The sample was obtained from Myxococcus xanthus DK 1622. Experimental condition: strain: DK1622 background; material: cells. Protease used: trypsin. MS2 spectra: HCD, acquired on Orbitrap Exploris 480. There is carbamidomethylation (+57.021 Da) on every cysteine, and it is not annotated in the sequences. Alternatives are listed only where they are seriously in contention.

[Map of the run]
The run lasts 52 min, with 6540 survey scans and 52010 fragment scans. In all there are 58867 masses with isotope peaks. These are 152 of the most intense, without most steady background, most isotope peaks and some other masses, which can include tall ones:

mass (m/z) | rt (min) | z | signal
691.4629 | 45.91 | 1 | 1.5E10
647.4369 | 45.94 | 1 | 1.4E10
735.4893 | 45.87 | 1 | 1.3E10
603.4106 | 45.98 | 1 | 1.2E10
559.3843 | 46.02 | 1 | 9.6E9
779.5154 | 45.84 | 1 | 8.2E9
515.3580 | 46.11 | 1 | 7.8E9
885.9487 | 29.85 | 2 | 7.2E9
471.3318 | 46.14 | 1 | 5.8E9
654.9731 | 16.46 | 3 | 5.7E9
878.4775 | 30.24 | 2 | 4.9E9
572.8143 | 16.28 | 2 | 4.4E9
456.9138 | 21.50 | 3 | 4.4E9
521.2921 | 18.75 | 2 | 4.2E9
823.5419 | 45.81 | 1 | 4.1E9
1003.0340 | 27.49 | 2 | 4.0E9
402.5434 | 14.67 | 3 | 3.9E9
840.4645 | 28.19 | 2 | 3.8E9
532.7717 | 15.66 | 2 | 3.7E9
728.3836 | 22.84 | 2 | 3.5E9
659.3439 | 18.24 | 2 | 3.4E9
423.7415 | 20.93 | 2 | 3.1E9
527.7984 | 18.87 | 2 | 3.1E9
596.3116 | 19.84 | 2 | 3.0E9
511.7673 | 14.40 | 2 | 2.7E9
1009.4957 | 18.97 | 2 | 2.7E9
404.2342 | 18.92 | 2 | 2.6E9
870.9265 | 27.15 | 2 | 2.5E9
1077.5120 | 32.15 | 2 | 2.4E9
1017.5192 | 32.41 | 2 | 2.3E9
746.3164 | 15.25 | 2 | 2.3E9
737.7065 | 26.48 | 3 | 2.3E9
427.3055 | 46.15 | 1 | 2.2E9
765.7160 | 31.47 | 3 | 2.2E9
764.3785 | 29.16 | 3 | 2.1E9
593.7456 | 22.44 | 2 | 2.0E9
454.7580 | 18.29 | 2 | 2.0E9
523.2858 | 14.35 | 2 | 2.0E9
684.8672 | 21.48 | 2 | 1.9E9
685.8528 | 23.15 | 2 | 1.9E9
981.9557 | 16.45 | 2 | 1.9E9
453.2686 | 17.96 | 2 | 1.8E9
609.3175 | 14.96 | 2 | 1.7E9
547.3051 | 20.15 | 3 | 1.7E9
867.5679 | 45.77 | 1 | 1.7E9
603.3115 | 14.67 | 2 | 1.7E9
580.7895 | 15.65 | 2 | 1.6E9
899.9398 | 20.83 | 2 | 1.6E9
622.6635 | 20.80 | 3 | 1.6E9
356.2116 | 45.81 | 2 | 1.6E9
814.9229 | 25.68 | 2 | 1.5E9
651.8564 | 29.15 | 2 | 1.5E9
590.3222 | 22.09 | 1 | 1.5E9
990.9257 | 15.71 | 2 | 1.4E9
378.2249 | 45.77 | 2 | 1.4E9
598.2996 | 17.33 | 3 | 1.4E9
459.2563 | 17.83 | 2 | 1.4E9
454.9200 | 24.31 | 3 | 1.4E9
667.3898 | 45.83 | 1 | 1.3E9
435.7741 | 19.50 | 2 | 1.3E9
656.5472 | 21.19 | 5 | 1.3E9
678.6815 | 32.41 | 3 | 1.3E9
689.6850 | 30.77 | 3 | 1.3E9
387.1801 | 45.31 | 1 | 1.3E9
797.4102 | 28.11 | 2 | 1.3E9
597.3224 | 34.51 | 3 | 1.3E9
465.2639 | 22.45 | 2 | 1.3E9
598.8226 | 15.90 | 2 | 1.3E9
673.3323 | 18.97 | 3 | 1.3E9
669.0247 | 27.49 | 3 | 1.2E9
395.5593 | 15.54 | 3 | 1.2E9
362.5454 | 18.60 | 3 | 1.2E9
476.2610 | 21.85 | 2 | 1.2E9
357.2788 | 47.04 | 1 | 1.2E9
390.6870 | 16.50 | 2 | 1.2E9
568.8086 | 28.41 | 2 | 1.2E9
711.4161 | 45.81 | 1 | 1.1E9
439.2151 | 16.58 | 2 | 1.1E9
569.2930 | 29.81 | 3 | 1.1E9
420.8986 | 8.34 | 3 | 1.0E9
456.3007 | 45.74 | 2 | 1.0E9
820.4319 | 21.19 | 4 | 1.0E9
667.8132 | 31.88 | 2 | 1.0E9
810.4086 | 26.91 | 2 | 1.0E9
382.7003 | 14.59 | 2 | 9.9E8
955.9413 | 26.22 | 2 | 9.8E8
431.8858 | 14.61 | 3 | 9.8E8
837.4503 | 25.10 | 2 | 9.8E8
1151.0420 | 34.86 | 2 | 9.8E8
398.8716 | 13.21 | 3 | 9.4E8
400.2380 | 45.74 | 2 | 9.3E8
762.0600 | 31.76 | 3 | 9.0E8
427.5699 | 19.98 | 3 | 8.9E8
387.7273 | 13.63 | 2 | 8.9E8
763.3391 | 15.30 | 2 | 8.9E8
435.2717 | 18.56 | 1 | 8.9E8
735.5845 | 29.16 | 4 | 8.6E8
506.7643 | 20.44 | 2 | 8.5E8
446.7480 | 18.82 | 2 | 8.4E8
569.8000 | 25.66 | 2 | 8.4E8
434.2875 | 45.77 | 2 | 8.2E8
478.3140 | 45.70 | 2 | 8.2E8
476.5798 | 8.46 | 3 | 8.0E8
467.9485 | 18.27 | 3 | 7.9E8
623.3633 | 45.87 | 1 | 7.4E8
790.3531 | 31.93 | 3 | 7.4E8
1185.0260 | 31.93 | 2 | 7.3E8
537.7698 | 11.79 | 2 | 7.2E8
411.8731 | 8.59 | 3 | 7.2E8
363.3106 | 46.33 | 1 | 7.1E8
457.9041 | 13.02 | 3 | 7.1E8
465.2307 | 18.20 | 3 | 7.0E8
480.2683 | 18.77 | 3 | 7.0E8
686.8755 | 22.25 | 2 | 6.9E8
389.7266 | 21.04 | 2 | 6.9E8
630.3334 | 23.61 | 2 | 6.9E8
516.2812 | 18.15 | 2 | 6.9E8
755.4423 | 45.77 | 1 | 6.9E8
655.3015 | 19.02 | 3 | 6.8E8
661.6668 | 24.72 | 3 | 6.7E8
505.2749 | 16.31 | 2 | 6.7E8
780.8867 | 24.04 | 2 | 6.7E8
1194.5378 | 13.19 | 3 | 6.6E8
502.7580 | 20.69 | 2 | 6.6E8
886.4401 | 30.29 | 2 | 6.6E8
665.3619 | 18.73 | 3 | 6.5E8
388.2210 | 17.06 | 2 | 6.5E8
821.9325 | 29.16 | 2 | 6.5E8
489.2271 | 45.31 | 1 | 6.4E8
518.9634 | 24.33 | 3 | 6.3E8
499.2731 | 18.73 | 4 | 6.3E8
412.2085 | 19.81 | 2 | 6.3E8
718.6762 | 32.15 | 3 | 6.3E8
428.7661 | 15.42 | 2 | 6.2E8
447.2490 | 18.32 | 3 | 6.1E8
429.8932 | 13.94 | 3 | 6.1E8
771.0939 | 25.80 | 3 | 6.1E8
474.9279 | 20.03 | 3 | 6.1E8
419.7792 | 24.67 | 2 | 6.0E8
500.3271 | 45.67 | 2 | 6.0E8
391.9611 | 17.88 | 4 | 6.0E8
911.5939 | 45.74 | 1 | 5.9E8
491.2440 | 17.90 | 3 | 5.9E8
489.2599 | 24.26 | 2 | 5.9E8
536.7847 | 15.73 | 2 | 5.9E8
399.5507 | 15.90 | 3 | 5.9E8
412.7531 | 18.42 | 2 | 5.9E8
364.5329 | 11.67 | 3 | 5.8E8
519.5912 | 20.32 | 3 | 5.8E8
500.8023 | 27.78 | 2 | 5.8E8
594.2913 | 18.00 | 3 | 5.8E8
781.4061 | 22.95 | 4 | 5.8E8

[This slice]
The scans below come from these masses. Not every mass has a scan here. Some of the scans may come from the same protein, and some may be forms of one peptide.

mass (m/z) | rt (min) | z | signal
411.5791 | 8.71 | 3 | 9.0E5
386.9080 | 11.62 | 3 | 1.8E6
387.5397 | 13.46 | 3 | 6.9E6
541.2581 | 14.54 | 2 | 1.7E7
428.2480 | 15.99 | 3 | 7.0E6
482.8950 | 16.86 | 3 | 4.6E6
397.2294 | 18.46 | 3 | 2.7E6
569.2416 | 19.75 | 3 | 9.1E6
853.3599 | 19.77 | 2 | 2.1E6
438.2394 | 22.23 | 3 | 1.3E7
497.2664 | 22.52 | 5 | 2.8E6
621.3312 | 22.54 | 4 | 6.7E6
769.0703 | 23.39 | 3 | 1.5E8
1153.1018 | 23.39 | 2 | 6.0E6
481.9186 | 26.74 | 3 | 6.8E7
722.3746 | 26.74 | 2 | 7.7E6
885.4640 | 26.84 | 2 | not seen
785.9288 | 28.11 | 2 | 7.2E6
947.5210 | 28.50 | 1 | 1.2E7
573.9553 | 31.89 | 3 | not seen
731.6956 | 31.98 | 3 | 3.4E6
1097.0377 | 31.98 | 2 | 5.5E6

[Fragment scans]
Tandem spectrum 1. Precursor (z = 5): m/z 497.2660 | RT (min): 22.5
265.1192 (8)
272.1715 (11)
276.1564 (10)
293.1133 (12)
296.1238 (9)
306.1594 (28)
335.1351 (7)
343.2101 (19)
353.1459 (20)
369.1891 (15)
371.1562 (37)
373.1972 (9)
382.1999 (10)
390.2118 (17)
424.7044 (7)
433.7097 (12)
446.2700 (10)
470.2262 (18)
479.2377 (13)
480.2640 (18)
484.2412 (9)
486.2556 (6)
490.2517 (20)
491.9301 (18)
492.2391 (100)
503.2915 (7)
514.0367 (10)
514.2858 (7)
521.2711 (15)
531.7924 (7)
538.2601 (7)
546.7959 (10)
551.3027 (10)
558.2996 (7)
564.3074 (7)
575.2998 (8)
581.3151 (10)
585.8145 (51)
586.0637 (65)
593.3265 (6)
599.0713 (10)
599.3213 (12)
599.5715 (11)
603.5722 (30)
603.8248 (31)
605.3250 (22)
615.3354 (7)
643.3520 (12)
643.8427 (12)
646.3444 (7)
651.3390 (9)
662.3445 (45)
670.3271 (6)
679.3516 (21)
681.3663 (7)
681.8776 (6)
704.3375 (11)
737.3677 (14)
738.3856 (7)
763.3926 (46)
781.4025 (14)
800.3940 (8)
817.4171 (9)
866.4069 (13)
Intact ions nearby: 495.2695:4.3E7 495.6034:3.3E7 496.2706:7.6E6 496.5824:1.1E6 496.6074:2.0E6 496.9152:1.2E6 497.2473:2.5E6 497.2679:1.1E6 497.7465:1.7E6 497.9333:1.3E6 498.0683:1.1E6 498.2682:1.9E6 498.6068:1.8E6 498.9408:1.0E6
ID: AASEAHLLKPGTDVLLEGEAHAPR - probable
Protein: DUF2169 domain-containing protein (MXAN_2096, Q1DAJ9)
Fragment assignments: 662.3445 y6-H2O+ | 371.1562 internal PGTD | 490.2517 y9++ | 343.2101 y3+ | 480.2640 y4+ | 470.2262 internal PGTDV | 521.2711 y15+++ | 369.1891 y7++ | 737.3677 y7+ | 781.4025 y15++ | 866.4069 y8+ | 433.7097 y8++ | 272.1715 y2+ | 551.3027 y5+ | 546.7959 y10++ | 276.1564 y5++ | 646.3444 b13++ | 424.7044 y8-H2O++

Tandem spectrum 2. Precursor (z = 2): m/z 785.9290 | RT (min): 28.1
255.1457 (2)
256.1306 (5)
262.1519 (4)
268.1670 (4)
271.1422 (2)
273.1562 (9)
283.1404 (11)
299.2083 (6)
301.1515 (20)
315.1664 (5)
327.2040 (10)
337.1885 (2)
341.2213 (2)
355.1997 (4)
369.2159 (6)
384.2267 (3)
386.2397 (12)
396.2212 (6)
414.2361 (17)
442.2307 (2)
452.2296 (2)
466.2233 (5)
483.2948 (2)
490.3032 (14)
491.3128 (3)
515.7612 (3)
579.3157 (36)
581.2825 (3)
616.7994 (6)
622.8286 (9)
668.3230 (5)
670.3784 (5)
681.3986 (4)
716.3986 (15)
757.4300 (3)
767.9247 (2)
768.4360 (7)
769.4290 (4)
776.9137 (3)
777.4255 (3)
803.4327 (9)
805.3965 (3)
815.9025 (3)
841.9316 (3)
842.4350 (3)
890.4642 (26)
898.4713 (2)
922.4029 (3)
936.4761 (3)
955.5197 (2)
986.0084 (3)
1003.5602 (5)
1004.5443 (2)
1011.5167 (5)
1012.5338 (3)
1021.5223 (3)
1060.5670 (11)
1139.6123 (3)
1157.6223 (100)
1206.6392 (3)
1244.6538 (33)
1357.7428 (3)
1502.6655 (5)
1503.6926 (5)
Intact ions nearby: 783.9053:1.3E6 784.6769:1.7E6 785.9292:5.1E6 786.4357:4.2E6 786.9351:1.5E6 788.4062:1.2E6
ID: GGVLSPGISSPEPFVK - confident
Protein: DUF2169 domain-containing protein (MXAN_2096, Q1DAJ9)
Fragment assignments: 1157.6223 y11+ | 579.3157 y11++ | 1244.6538 y12+ | 890.4642 y8+ | 414.2361 b5+ | 716.3986 y6+ | 490.3032 y4+ | 386.2397 a5+ | 1060.5670 y10+ | 327.2040 b4+ | 622.8286 y12++ | 803.4327 y7+ | 768.4360 b9+ | 396.2212 b5-H2O+ | 299.2083 a4+ | 1003.5602 y9+ | 355.1997 internal LSPG | 268.1670 internal PGI | 681.3986 b8+ | 1357.7428 y13+ | 777.4255 precursor-NH3++ | 1139.6123 y11-H2O+ | 442.2307 internal PGISS

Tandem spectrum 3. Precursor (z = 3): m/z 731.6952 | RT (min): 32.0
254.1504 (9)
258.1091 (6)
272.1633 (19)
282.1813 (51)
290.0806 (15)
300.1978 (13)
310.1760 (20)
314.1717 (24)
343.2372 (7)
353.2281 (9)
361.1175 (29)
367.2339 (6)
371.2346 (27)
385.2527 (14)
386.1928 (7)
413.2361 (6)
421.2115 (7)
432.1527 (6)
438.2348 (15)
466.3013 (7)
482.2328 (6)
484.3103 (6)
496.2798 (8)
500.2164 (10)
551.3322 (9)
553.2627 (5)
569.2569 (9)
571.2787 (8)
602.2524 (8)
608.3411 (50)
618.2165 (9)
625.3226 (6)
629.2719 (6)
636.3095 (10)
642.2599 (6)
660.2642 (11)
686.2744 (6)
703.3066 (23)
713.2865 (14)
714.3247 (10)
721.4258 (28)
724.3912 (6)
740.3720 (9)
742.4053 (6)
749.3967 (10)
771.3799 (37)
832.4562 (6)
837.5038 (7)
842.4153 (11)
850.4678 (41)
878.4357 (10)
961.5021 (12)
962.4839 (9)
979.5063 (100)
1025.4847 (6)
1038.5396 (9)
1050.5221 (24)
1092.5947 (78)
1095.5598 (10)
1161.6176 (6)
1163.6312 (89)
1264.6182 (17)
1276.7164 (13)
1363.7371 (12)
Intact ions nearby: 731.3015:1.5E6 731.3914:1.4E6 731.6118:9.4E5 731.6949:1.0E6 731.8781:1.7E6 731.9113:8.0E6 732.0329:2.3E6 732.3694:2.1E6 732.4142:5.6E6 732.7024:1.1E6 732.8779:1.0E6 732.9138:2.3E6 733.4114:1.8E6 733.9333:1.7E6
ID: SISDDPVPMGVGPVAPSWEPR - probable
Protein: DUF2169 domain-containing protein (MXAN_2096, Q1DAJ9)
Fragment assignments: 771.3799 y6+ | 842.4153 y7+ | 714.3247 b7+ | 1095.5598 y10+ | 740.3720 y14++ | 1038.5396 y9+ | 386.1928 y6++
Probable second peptide in the scan: VSIALEELGLQYK (2+), giving 310.1760 y2+ | 438.2348 y3+ | 484.3103 b5+ | 608.3411 y5+ | 721.4258 y6+ | 850.4678 y7+ | 979.5063 y8+ | 1092.5947 y9+ | 1163.6312 y10+ | 1276.7164 y11+

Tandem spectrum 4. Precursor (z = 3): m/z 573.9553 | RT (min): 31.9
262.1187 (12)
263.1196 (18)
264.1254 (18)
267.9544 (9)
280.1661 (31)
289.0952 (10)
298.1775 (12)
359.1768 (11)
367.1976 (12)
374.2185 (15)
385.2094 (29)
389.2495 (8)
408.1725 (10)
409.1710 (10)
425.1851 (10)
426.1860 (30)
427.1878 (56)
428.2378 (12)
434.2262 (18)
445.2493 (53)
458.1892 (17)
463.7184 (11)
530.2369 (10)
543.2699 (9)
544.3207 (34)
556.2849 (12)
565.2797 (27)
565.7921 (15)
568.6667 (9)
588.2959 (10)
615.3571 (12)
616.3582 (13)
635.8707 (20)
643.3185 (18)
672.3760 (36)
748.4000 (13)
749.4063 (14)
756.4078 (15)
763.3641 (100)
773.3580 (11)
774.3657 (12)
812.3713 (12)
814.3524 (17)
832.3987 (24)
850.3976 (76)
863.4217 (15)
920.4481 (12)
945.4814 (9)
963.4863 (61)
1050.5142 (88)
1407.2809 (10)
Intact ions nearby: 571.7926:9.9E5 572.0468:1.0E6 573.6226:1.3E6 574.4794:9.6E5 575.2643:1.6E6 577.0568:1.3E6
ID: VMQWIDICGAVAAQR with an M+2 precursor - confident
Protein: Thioesterase domain protein (MXAN_2590, Q1D964)
Fragment assignments: 445.2493 y4+ | 672.3760 y7+ | 544.3207 y5+ | 832.3987 y8+ | 374.2185 y3+ | 616.3582 y6+ isotope | 774.3657 b6+ isotope | 615.3571 y6+ | 359.1768 b3+ | 773.3580 b6+ | 945.4814 y9+

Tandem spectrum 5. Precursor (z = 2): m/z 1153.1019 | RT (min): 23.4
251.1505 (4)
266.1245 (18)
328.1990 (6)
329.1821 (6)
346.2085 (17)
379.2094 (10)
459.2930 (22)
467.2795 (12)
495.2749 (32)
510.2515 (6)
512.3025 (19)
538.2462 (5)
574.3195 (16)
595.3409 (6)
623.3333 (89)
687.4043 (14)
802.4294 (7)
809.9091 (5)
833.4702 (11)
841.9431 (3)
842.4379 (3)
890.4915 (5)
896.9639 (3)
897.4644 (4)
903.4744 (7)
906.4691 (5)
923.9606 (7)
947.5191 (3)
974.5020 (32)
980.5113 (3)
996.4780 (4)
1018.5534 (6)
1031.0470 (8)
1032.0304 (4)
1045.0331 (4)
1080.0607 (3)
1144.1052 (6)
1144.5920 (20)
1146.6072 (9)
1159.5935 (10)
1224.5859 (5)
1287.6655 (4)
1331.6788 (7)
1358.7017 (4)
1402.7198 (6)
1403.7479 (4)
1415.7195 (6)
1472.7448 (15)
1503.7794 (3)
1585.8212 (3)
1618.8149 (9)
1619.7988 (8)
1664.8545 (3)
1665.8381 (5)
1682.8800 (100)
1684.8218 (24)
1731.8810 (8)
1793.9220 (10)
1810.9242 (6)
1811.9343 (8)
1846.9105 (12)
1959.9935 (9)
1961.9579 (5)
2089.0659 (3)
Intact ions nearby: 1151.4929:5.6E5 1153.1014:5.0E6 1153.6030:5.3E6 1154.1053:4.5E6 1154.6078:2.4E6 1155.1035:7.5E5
ID: IMIHQPLGGAQGQATDIDIQAK - confident
Protein: ATP-dependent Clp protease proteolytic subunit 2 (clpP2, O30612)
Fragment assignments: 1682.8800 y17+ | 623.3333 b5+ | 974.5020 y9+ | 495.2749 b4+ | 459.2930 y4+ | 1144.5920 precursor-NH3++ | 266.1245 internal HQ | 346.2085 y3+ | 574.3195 y5+ | 1472.7448 y15+ | 687.4043 y6+ | 1846.9105 b18+ | 467.2795 a4+ | 833.4702 b7+ | 379.2094 internal IHQ | 1159.5935 y11+ | 1793.9220 y18-NH3+ | 1146.6072 b11+ | 1959.9935 b19+ | 1618.8149 b16+ | 1811.9343 y18+ isotope | 1731.8810 b17+ | 1031.0470 y20++ | 923.9606 b18++ | 802.4294 y7+ | 1331.6788 b13+ | 903.4744 y8+ | 328.1990 y3-H2O+ | 1018.5534 b10+ | 1810.9242 y18+ | 1402.7198 b14+ | 1415.7195 y14+ | 510.2515 internal MIHQ | 329.1821 y3-NH3+ | 1144.1052 precursor-H2O++ | 595.3409 a5+ | 1665.8381 y17-NH3+ | 809.9091 b16++ | 890.4915 b8+ | 897.4644 y18-NH3++ | 1287.6655 y12+ | 1358.7017 y13+ | 251.1505 internal IH | 1080.0607 b21++ | 1664.8545 y17-H2O+ | 842.4379 y17++ isotope | 896.9639 y18-H2O++ | 947.5191 b9+ | 1585.8212 y16+ | 980.5113 b19++ | 1503.7794 b15+ | 841.9431 y17++

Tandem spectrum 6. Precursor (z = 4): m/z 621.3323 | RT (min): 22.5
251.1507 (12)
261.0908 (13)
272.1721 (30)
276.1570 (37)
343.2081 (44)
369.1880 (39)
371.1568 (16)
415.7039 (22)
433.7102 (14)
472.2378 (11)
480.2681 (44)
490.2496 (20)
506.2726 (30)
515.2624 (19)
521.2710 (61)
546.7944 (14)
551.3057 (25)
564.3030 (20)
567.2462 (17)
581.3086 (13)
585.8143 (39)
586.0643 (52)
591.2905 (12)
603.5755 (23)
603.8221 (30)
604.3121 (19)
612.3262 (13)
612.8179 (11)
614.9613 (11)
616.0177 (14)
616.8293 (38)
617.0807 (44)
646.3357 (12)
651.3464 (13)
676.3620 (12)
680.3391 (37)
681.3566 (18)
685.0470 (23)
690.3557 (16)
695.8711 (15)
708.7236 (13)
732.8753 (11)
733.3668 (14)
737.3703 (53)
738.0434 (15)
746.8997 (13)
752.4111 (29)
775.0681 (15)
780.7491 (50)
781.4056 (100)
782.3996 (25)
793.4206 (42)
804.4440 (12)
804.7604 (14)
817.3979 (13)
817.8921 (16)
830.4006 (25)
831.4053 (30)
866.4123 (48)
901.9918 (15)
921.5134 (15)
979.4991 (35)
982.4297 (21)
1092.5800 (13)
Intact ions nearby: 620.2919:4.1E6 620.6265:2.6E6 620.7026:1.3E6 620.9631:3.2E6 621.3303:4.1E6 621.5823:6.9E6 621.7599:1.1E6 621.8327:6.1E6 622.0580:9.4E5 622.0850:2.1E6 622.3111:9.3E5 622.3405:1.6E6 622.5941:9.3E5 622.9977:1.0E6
The same neutral mass as scan 1, at another charge and at about the same time. Recurring here: that scan's y7+, y7++, y8+, y8++, y9++, y10++, y15++ and y15+++.
ID: AASEAHLLKPGTDVLLEGEAHAPR - confident
Protein: DUF2169 domain-containing protein (MXAN_2096, Q1DAJ9)
Fragment assignments: 781.4056 y15++ | 521.2710 y15+++ | 737.3703 y7+ | 586.0643 y22++++ isotope | 780.7491 y22+++ | 866.4123 y8+ | 343.2081 y3+ | 480.2681 y4+ | 617.0807 precursor-NH3++++ | 793.4206 b8+ | 369.1880 y7++ | 585.8143 y22++++ | 616.8293 precursor-H2O++++ | 276.1570 y5++ | 680.3391 b7+ | 979.4991 y9+ | 603.8221 y23++++ isotope | 272.1721 y2+ | 752.4111 b15++ | 551.3057 y5+ | 603.5755 y23++++ | 685.0470 y19+++ | 490.2496 y9++ | 371.1568 internal PGTD | 921.5134 b9+ | 901.9918 b18++ | 695.8711 b14++ | 546.7944 y10++ | 433.7102 y8++ | 1092.5800 y10+ | 708.7236 y20+++ | 646.3357 b13++ | 251.1507 internal HL | 732.8753 y14++

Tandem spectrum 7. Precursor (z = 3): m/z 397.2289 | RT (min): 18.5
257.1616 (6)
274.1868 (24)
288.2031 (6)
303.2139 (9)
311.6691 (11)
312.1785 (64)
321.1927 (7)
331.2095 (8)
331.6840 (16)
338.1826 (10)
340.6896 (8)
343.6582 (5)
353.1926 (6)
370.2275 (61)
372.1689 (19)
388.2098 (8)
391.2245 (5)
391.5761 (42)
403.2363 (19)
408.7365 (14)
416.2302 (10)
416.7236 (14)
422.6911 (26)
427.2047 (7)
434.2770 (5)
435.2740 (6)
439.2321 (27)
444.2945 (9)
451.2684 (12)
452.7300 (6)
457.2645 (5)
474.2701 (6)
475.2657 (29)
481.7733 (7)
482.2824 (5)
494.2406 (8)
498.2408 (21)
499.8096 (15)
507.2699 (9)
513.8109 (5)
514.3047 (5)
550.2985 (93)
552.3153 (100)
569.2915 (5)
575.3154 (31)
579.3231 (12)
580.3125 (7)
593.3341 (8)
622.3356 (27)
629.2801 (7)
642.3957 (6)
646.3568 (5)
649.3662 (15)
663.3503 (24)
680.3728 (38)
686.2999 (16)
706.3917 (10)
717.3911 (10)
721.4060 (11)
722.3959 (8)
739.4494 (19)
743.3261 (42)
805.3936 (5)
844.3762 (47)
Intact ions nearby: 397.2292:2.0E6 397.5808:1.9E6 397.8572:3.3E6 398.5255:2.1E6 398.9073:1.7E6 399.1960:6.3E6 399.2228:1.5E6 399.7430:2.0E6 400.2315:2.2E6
ID: QVIQVFGDRK - probable
Protein: DUF2169 domain-containing protein (MXAN_2096, Q1DAJ9)
Fragment assignments: 475.2657 y4+ | 622.3356 y5+ | 416.7236 y7-NH3++ | 451.2684 b4-H2O+ | 311.6691 y5++ | 721.4060 y6+ | 416.2302 y7-H2O++ | 303.2139 y2+ | 481.7733 y8++ | 391.2245 precursor-H2O+++
Probable second peptide in the scan: FSITGGMADHR (3+), giving 312.1785 y2+ | 427.2047 y3+ | 498.2408 y4+ | 629.2801 y5+ | 743.3261 y7+ | 844.3762 y8+

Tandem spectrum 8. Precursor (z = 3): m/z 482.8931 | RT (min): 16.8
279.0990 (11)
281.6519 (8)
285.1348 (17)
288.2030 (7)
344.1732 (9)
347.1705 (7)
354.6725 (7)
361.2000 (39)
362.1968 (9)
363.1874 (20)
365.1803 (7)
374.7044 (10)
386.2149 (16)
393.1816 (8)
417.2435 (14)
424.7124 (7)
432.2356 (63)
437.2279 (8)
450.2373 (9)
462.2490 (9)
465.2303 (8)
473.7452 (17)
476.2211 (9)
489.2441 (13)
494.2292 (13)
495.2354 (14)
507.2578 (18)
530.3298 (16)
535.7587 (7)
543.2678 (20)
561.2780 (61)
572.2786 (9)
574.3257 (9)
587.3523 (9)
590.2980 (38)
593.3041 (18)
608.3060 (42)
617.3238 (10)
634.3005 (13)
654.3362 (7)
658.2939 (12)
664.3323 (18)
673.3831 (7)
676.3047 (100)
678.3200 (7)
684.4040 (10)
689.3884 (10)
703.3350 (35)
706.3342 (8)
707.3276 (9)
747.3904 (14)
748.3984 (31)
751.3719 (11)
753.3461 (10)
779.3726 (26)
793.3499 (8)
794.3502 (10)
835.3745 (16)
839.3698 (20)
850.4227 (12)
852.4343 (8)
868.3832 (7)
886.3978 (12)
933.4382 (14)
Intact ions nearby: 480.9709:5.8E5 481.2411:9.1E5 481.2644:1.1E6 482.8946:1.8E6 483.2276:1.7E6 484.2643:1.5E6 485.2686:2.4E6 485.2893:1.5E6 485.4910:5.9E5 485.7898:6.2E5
ID: KSYAGTYDEAWR - confident
Protein: DUF2169 domain-containing protein (MXAN_2096, Q1DAJ9)
Fragment assignments: 676.3047 y5+ | 432.2356 y3+ | 561.2780 y4+ | 608.3060 b6+ | 361.2000 y2+ | 590.2980 b6-H2O+ | 543.2678 y4-H2O+ | 839.3698 y6+ | 507.2578 b5+ | 489.2441 b5-H2O+ | 658.2939 y5-H2O+ | 886.3978 b8+ | 279.0990 internal YD | 344.1732 y2-NH3+ | 450.2373 b4+ | 868.3832 b8-H2O+

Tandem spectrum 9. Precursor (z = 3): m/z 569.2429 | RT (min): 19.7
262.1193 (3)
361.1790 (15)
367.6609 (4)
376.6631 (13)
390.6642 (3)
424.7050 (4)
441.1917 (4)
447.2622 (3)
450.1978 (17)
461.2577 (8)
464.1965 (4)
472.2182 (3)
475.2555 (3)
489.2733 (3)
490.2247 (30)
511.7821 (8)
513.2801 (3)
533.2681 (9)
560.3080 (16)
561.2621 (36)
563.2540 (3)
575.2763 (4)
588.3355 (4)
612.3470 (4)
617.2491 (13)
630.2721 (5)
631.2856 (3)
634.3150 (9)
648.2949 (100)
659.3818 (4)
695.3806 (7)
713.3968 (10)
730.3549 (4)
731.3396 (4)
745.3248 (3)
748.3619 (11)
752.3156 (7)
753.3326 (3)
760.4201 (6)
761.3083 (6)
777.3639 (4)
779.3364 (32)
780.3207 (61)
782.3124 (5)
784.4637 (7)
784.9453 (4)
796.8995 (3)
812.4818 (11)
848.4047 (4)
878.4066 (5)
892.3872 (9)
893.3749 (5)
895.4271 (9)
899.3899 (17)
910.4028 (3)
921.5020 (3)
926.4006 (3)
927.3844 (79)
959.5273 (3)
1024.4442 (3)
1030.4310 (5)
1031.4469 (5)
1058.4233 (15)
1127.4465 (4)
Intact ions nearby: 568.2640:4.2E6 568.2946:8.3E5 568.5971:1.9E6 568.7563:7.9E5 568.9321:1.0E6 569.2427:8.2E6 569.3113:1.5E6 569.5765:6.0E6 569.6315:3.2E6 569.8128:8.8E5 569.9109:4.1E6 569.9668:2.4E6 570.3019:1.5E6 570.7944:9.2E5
ID: DTERDYFMSAEDAR - confident
Protein: ATP-dependent Clp protease proteolytic subunit 2 (clpP2, O30612)
Fragment assignments: 648.2949 y6+ | 927.3844 b7+ | 780.3207 b6+ | 561.2621 y5+ | 779.3364 y7+ | 490.2247 y4+ | 899.3899 a7+ | 1058.4233 b8+ | 361.1790 y3+ | 617.2491 b5+ | 752.3156 a6+ | 1030.4310 a8+ | 1127.4465 b9-H2O+ | 464.1965 b7++ | 390.6642 b6++ | 745.3248 y12++ | 926.4006 y8+ | 472.2182 y4-H2O+

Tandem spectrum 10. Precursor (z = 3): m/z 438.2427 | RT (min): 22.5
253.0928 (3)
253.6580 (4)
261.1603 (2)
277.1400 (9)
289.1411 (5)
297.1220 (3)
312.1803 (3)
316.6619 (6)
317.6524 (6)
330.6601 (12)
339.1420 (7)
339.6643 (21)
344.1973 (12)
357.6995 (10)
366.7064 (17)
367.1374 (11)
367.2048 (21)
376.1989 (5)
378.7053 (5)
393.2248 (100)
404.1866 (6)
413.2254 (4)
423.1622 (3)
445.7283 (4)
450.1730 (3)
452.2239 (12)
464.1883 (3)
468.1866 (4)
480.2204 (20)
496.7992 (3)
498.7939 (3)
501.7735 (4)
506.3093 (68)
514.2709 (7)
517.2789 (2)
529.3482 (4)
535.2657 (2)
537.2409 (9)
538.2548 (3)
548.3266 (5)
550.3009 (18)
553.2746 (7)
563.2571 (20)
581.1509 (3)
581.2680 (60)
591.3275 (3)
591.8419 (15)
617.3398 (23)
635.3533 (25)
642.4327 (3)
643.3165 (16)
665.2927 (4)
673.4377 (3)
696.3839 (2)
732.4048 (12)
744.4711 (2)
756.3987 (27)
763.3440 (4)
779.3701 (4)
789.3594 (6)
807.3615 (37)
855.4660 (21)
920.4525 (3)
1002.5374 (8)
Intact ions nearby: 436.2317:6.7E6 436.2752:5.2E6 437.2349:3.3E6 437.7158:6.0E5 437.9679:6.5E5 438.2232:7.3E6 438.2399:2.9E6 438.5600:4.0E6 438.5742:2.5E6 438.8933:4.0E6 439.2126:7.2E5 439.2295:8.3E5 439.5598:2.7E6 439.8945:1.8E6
ID: NVPFVIETTHR - probable
Protein: ATP-dependent Clp protease proteolytic subunit 2 (clpP2, O30612)
Fragment assignments: 756.3987 y6+ | 367.2048 y9+++ | 855.4660 y7+ | 550.3009 y9++ | 643.3165 y5+ | 1002.5374 y8+ | 514.2709 y4+ | 378.7053 y6++ | 501.7735 y8++ | 413.2254 y3+ | 591.3275 y10-NH3++ | 312.1803 y2+

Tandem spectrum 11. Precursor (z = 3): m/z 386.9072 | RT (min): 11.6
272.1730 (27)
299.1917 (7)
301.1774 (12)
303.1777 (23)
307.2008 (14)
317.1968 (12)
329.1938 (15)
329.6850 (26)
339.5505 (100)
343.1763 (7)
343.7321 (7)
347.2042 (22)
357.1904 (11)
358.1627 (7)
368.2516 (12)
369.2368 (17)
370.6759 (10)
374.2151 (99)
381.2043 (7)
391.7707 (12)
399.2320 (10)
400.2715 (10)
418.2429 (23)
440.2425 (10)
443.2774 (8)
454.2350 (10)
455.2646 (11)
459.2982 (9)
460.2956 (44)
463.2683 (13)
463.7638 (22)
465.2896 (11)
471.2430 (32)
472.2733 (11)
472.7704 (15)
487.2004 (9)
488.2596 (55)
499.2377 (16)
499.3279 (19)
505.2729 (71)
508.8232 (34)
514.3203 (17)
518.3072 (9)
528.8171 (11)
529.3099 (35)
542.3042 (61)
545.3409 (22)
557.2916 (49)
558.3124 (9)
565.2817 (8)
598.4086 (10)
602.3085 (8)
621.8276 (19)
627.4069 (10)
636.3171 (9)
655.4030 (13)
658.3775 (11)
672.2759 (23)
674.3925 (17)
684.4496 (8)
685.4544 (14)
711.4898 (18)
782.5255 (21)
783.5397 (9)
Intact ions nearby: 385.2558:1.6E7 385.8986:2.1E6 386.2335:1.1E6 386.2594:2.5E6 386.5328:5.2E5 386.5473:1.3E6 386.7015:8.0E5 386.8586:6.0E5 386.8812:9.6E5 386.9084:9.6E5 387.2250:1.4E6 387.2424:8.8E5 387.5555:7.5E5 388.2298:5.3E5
ID: AAPHALVVKPR - confident
Protein: DNA polymerase IV (dinB, Q1D9A8)
Fragment assignments: 339.5505 y9+++ | 460.2956 y8++ | 508.8232 y9++ | 272.1730 y2+ | 782.5255 y7+ | 499.3279 y4+ | 711.4898 y6+ | 307.2008 y8+++ | 391.7707 y7++ | 400.2715 y3+ | 598.4086 y5+

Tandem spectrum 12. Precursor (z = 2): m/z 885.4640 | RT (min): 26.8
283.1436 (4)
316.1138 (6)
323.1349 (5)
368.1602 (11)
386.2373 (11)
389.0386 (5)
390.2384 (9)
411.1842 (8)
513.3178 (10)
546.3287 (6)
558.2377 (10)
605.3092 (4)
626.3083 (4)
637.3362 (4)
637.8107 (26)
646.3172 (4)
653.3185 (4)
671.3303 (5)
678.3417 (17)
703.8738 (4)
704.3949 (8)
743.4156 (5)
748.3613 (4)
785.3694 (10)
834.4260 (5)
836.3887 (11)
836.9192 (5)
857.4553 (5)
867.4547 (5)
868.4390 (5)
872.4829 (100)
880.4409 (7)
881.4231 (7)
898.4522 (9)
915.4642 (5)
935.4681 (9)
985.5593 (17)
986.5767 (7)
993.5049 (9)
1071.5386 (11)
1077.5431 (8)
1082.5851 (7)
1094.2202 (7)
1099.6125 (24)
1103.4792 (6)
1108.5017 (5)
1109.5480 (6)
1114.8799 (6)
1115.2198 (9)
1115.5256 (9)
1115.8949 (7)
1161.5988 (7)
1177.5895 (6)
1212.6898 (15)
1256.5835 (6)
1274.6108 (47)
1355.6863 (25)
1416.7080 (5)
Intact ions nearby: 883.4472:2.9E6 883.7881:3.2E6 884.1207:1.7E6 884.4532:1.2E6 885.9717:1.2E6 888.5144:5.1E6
ID: EIADELNLPASAGVATAK - probable
Protein: DNA polymerase IV (dinB, Q1D9A8)
Fragment assignments: 872.4829 y10+ | 1099.6125 y12+ | 985.5593 y11+ | 1212.6898 y13+ | 785.3694 b7+ | 558.2377 b5+ | 898.4522 b8+ | 390.2384 y4+ | 411.1842 b4-H2O+ | 704.3949 y8+ | 881.4231 b8-NH3+ | 880.4409 b8-H2O+ | 1082.5851 y12-NH3+ | 546.3287 y6+ | 316.1138 internal ADE | 671.3303 b6+ | 653.3185 b6-H2O+

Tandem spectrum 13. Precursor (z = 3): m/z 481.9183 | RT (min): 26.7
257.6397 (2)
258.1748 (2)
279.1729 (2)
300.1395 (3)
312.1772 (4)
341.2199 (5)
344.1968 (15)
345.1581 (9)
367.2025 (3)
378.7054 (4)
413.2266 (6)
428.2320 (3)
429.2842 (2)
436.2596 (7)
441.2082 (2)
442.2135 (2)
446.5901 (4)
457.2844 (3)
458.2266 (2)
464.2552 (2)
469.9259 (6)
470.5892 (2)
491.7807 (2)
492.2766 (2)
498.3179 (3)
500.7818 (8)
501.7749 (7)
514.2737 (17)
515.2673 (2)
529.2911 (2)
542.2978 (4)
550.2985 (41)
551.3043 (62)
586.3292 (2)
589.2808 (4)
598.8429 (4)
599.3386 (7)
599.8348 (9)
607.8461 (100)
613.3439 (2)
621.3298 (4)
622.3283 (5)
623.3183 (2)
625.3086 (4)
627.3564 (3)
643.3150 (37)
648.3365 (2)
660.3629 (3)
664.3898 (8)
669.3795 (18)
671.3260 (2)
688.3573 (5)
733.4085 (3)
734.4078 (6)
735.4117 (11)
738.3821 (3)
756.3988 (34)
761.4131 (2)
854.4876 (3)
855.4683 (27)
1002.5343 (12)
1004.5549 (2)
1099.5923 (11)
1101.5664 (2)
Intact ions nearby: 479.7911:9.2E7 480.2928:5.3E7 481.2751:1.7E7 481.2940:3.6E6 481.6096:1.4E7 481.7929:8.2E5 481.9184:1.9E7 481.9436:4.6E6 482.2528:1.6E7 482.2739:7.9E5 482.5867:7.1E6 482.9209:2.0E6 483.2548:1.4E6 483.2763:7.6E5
Against scan 10, the neutral mass is about 131.03 Da heavier. The peaks in common include scan 10's y5+, y6+, y6++, y7+, y8+, y8++, y9++ and y9+++.
ID: MNVPFVIETTHR - confident
Protein: ATP-dependent Clp protease proteolytic subunit 2 (clpP2, O30612)
Fragment assignments: 550.2985 y9++ | 643.3150 y5+ | 756.3988 y6+ | 855.4683 y7+ | 514.2737 y4+ | 344.1968 internal VPF | 1002.5343 y8+ | 1099.5923 y9+ | 345.1581 b3+ | 599.8348 y10++ | 501.7749 y8++ | 413.2266 y3+ | 688.3573 b6+ | 589.2808 b5+ | 312.1772 y2+ | 625.3086 y5-H2O+ | 378.7054 y6++ | 457.2844 internal PFVI | 428.2320 y7++ | 367.2025 y9+++ | 738.3821 y6-H2O+ | 442.2135 b4+ | 257.6397 y4++ | 648.3365 y11-NH3++ | 671.3260 b6-NH3+

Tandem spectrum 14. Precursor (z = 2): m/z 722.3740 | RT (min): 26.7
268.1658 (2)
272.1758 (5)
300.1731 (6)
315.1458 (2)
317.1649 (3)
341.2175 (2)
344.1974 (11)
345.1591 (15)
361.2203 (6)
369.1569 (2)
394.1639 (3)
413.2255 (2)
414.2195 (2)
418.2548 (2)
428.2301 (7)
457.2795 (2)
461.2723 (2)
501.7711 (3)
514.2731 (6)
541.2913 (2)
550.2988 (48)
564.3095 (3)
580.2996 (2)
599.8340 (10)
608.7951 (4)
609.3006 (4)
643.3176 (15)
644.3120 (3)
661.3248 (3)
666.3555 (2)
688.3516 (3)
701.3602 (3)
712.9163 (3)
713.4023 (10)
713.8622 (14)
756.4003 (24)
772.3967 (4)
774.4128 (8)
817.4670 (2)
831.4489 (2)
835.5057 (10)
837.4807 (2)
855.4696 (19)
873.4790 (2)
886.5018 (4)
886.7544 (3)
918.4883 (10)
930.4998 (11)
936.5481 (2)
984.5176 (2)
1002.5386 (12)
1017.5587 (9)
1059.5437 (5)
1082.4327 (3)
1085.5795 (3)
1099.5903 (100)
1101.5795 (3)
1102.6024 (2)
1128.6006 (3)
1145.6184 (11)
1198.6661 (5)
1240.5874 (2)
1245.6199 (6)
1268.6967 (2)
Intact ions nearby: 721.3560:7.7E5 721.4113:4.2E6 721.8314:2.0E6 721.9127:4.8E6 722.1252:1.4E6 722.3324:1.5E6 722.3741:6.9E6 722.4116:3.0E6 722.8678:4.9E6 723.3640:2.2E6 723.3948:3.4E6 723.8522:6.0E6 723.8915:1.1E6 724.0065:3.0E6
Same neutral mass as scan 13, in a different charge state and at about the same time. The peaks in common include scan 13's y5+, y6+, y7+, y8+, y8++, y9+, y9++ and y10++.
ID: MNVPFVIETTHR - confident
Protein: ATP-dependent Clp protease proteolytic subunit 2 (clpP2, O30612)
Fragment assignments: 1099.5903 y9+ | 550.2988 y9++ | 756.4003 y6+ | 855.4696 y7+ | 345.1591 b3+ | 643.3176 y5+ | 713.8622 precursor-NH3++ | 1002.5386 y8+ | 344.1974 internal VPF | 599.8340 y10++ | 514.2731 y4+ | 1198.6661 y10+ | 501.7711 y8++ | 317.1649 a3+ | 688.3516 b6+ | 413.2255 y3+ | 984.5176 y8-H2O+ | 541.2913 y9-H2O++ | 457.2795 internal PFVI
Probable second peptide in the scan: QAWEGVLNSAVDR (2+), giving 661.3248 y6+ | 774.4128 y7+ | 873.4790 y8+ | 930.4998 y9+ | 1059.5437 y10+ | 1245.6199 y11+

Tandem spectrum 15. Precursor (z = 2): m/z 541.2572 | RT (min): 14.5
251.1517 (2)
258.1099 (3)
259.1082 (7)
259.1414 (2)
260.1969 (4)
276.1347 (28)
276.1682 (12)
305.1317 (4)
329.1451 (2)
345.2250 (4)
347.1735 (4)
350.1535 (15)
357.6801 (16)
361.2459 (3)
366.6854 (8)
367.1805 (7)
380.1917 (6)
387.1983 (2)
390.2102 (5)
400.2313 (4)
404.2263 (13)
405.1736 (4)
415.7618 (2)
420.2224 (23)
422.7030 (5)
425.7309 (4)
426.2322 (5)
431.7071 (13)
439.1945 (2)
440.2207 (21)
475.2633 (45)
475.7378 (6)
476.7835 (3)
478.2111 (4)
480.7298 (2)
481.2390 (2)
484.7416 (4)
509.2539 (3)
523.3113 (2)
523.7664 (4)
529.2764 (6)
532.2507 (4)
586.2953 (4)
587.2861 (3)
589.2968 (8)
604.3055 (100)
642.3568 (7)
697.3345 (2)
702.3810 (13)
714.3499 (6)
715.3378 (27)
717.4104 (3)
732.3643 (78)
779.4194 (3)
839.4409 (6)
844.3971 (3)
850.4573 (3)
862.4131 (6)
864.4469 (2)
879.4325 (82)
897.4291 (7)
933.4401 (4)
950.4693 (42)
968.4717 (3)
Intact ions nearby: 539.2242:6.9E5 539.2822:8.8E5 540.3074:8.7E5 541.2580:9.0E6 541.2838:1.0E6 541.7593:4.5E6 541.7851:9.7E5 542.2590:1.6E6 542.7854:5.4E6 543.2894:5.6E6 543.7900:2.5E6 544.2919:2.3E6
ID: MAFQEAQTR - confident
Protein: Thioesterase domain protein (MXAN_2590, Q1D964)
Fragment assignments: 604.3055 y5+ | 879.4325 y7+ | 732.3643 y6+ | 475.2633 y4+ | 950.4693 y8+ | 276.1347 internal FQ | 715.3378 y6-NH3+ | 440.2207 y7++ | 357.6801 y6-H2O++ | 350.1535 b3+ | 404.2263 y3+ | 431.7071 y7-NH3++ | 276.1682 y2+ | 366.6854 y6++ | 862.4131 y7-NH3+ | 475.7378 y8++ | 714.3499 y6-H2O+ | 586.2953 y5-H2O+ | 532.2507 precursor-H2O++ | 933.4401 y8-NH3+ | 478.2111 b4+ | 347.1735 internal AFQ | 258.1099 internal QE | 329.1451 internal QEA | 387.1983 y3-NH3+ | 259.1414 y2-NH3+
Probable second peptide in the scan: LEHLEDAVR (2+), giving 345.2250 y3+ | 380.1917 b3+ | 589.2968 y5+ | 702.3810 y6+ | 839.4409 y7+

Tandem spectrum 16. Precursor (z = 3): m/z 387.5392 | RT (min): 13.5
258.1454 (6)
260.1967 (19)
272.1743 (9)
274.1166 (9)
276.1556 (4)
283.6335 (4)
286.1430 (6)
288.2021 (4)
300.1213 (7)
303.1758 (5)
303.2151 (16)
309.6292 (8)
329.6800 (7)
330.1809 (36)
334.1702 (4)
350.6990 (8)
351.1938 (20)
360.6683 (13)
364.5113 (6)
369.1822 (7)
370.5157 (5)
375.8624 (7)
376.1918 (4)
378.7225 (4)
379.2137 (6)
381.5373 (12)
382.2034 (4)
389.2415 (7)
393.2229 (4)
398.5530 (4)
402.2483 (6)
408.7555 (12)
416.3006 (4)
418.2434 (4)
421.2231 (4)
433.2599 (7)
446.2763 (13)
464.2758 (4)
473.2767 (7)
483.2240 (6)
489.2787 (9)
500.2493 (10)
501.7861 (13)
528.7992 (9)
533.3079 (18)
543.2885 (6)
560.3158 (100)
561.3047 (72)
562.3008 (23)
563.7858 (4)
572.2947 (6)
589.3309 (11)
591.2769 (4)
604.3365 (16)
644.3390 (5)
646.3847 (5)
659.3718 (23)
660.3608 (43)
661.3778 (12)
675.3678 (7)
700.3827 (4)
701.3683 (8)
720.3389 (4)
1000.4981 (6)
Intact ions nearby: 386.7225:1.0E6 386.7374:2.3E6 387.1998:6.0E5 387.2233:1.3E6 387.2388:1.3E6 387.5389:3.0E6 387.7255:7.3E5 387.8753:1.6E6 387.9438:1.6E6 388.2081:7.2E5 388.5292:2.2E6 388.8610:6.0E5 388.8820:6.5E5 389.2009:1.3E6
ID: QKENQSWLK - probable
Protein: Thioesterase domain protein (MXAN_2590, Q1D964)
Fragment assignments: 260.1967 y2+ | 533.3079 y4+ | 446.2763 y3+ | 381.5373 precursor-H2O+++ | 500.2493 b4+ | 483.2240 b4-NH3+ | 644.3390 y5-NH3+

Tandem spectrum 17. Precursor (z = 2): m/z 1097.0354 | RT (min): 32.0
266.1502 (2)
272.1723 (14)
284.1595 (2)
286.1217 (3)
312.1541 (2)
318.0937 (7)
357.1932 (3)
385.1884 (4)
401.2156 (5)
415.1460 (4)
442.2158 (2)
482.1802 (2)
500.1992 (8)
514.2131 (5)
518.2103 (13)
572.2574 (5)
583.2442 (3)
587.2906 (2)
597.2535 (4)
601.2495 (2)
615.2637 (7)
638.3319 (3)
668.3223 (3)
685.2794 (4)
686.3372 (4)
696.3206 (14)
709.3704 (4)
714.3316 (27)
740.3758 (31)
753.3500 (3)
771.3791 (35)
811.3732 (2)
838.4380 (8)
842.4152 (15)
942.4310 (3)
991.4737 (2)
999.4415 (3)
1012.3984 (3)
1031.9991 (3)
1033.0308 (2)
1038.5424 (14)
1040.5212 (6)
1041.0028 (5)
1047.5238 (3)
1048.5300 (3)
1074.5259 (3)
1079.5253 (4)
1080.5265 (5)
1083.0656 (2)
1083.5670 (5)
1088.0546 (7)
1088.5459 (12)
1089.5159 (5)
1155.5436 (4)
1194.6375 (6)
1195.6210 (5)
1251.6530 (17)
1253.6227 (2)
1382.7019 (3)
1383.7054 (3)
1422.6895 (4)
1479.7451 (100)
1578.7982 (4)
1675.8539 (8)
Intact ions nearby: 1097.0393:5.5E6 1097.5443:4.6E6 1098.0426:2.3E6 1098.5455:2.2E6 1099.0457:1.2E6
Same neutral mass as scan 3, in a different charge state and at about the same time. Recurring here: scan 3's b7+, y6+, y7+, y9+ and y14++.
ID: SISDDPVPMGVGPVAPSWEPR - confident
Protein: DUF2169 domain-containing protein (MXAN_2096, Q1DAJ9)
Fragment assignments: 1479.7451 y14+ | 771.3791 y6+ | 740.3758 y14++ | 714.3316 b7+ | 1251.6530 y12+ | 842.4152 y7+ | 1038.5424 y9+ | 272.1723 y2+ | 696.3206 b7-H2O+ | 518.2103 b5+ | 500.1992 b5-H2O+ | 838.4380 y16++ | 1675.8539 y16+ | 318.0937 internal SDD | 615.2637 b6+ | 1194.6375 y11+ | 401.2156 y3+ | 686.3372 a7+ | 1422.6895 b15+ | 385.1884 internal VPMG | 597.2535 b6-H2O+ | 1155.5436 b12+ | 1578.7982 y15+ | 415.1460 internal SDDP | 638.3319 internal PVAPSW | 1383.7054 y13+ isotope | 1382.7019 y13+ | 942.4310 b9+ | 286.1217 internal PMG | 999.4415 b10+ | 442.2158 internal PMGVG | 312.1541 internal DPV | 811.3732 b8+ | 587.2906 y4+

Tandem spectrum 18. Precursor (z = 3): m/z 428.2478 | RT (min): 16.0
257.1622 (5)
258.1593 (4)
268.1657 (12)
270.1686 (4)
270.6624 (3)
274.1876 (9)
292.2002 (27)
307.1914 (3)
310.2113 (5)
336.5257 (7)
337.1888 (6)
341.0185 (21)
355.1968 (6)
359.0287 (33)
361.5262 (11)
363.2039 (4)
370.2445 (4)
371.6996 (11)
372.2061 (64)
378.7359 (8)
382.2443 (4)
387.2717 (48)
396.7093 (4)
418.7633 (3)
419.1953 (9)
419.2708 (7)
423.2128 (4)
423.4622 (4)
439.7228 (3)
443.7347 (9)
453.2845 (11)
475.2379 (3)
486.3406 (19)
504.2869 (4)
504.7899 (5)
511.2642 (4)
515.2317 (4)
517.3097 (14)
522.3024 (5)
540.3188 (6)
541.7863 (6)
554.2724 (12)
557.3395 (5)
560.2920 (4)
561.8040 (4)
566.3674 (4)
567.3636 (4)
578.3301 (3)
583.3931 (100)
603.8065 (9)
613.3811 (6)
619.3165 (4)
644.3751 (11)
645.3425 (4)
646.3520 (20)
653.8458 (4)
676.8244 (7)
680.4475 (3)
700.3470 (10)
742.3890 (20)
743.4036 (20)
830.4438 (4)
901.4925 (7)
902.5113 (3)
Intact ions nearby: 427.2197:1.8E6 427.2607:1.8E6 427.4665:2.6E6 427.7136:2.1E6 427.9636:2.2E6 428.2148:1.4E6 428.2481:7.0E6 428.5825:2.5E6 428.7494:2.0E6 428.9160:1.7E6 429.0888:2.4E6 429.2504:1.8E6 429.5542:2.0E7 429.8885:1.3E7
ID: GKPVASCPVLVR - confident
Protein: DUF2169 domain-containing protein (MXAN_2096, Q1DAJ9)
Fragment assignments: 583.3931 y5+ | 387.2717 y3+ | 292.2002 y5++ | 486.3406 y4+ | 268.1657 internal PVA | 453.2845 b5+ | 700.3470 b7+ | 274.1876 y2+ | 901.4925 y8+ | 540.3188 b6+ | 355.1968 internal PVAS | 522.3024 b6-H2O+ | 257.1622 y2-NH3+ | 310.2113 internal PVL | 382.2443 b4+ | 515.2317 internal PVASC | 566.3674 y5-NH3+ | 370.2445 y3-NH3+ | 270.6624 b6++

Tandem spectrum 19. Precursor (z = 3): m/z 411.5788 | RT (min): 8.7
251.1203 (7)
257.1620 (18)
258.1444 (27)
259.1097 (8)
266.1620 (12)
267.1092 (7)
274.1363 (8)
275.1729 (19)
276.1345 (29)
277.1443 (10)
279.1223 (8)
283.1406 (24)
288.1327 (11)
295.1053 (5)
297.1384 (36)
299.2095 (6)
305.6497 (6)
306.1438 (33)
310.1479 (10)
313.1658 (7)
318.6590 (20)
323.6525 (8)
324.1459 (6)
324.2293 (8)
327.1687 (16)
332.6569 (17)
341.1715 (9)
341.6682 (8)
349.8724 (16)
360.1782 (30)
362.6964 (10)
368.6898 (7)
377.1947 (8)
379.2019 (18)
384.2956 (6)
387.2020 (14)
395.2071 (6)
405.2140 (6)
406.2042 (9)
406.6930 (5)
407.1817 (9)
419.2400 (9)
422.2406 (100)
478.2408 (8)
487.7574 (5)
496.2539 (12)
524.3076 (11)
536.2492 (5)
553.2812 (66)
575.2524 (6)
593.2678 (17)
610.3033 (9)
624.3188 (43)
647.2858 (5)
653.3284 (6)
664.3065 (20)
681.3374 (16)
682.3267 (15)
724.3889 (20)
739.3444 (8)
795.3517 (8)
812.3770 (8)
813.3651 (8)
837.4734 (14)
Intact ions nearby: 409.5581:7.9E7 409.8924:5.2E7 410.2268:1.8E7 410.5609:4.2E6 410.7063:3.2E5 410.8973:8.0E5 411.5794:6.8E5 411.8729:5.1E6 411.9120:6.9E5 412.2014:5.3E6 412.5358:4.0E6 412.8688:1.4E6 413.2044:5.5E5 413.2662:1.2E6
ID: GKPLIVGGHAQR - probable
Protein: DNA polymerase IV (dinB, Q1D9A8)
Fragment assignments: 724.3889 y7+ | 349.8724 y10+++ | 837.4734 y8+ | 524.3076 y10++ | 362.6964 y7++ | 419.2400 y8++ | 313.1658 y6++
Probable second peptide in the scan: KHETNAMFQK (3+), giving 266.1620 b2+ | 275.1729 y2+ | 395.2071 b3+ | 422.2406 y3+ | 496.2539 b4+ | 553.2812 y4+ | 624.3188 y5+ | 681.3374 b6+ | 812.3770 b7+

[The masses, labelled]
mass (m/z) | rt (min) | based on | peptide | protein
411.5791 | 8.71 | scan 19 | GKPLIVGGHAQR | dinB
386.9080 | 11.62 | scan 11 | AAPHALVVKPR | dinB
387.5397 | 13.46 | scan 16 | QKENQSWLK | Thioesterase domain protein (Q1D964)
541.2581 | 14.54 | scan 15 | MAFQEAQTR | Thioesterase domain protein (Q1D964)
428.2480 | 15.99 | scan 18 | GKPVASCPVLVR | DUF2169 domain-containing protein (Q1DAJ9)
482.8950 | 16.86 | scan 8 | KSYAGTYDEAWR | DUF2169 domain-containing protein (Q1DAJ9)
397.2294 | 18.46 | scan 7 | QVIQVFGDRK | DUF2169 domain-containing protein (Q1DAJ9)
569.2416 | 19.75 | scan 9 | DTERDYFMSAEDAR | clpP2
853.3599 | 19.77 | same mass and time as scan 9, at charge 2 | DTERDYFMSAEDAR | clpP2
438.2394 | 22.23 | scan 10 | NVPFVIETTHR | clpP2
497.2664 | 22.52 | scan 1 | AASEAHLLKPGTDVLLEGEAHAPR | DUF2169 domain-containing protein (Q1DAJ9)
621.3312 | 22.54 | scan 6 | AASEAHLLKPGTDVLLEGEAHAPR | DUF2169 domain-containing protein (Q1DAJ9)
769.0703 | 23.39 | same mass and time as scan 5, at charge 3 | IMIHQPLGGAQGQATDIDIQAK | clpP2
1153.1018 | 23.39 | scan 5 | IMIHQPLGGAQGQATDIDIQAK | clpP2
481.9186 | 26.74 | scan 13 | MNVPFVIETTHR | clpP2
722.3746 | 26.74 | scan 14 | MNVPFVIETTHR | clpP2
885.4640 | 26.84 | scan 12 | EIADELNLPASAGVATAK | dinB
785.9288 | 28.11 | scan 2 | GGVLSPGISSPEPFVK | DUF2169 domain-containing protein (Q1DAJ9)
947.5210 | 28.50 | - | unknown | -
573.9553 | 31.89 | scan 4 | VMQWIDICGAVAAQR with an M+2 precursor | Thioesterase domain protein (Q1D964)
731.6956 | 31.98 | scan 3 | SISDDPVPMGVGPVAPSWEPR | DUF2169 domain-containing protein (Q1DAJ9)
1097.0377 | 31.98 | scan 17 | SISDDPVPMGVGPVAPSWEPR | DUF2169 domain-containing protein (Q1DAJ9)

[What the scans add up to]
- Scans 1, 2, 3, 6, 7, 8, 17 and 18: 6 peptides of DUF2169 domain-containing protein (MXAN_2096, Q1DAJ9). These scans cover residues 67-102, 108-117, 120-135 and 193-225 of its 341 residues.
- Scans 4, 15 and 16: 3 peptides of Thioesterase domain protein (MXAN_2590, Q1D964). These scans cover residues 36-50, 140-148 and 156-164 of its 172 residues.
- Scans 5, 9, 10, 13 and 14: 4 peptides of ATP-dependent Clp protease proteolytic subunit 2 (clpP2, O30612). These scans cover residues 1-12, 119-140 and 167-180 of its 203 residues.
- Scans 11, 12 and 19: 3 peptides of DNA polymerase IV (dinB, Q1D9A8). These scans cover residues 30-41, 68-78 and 132-149 of its 406 residues.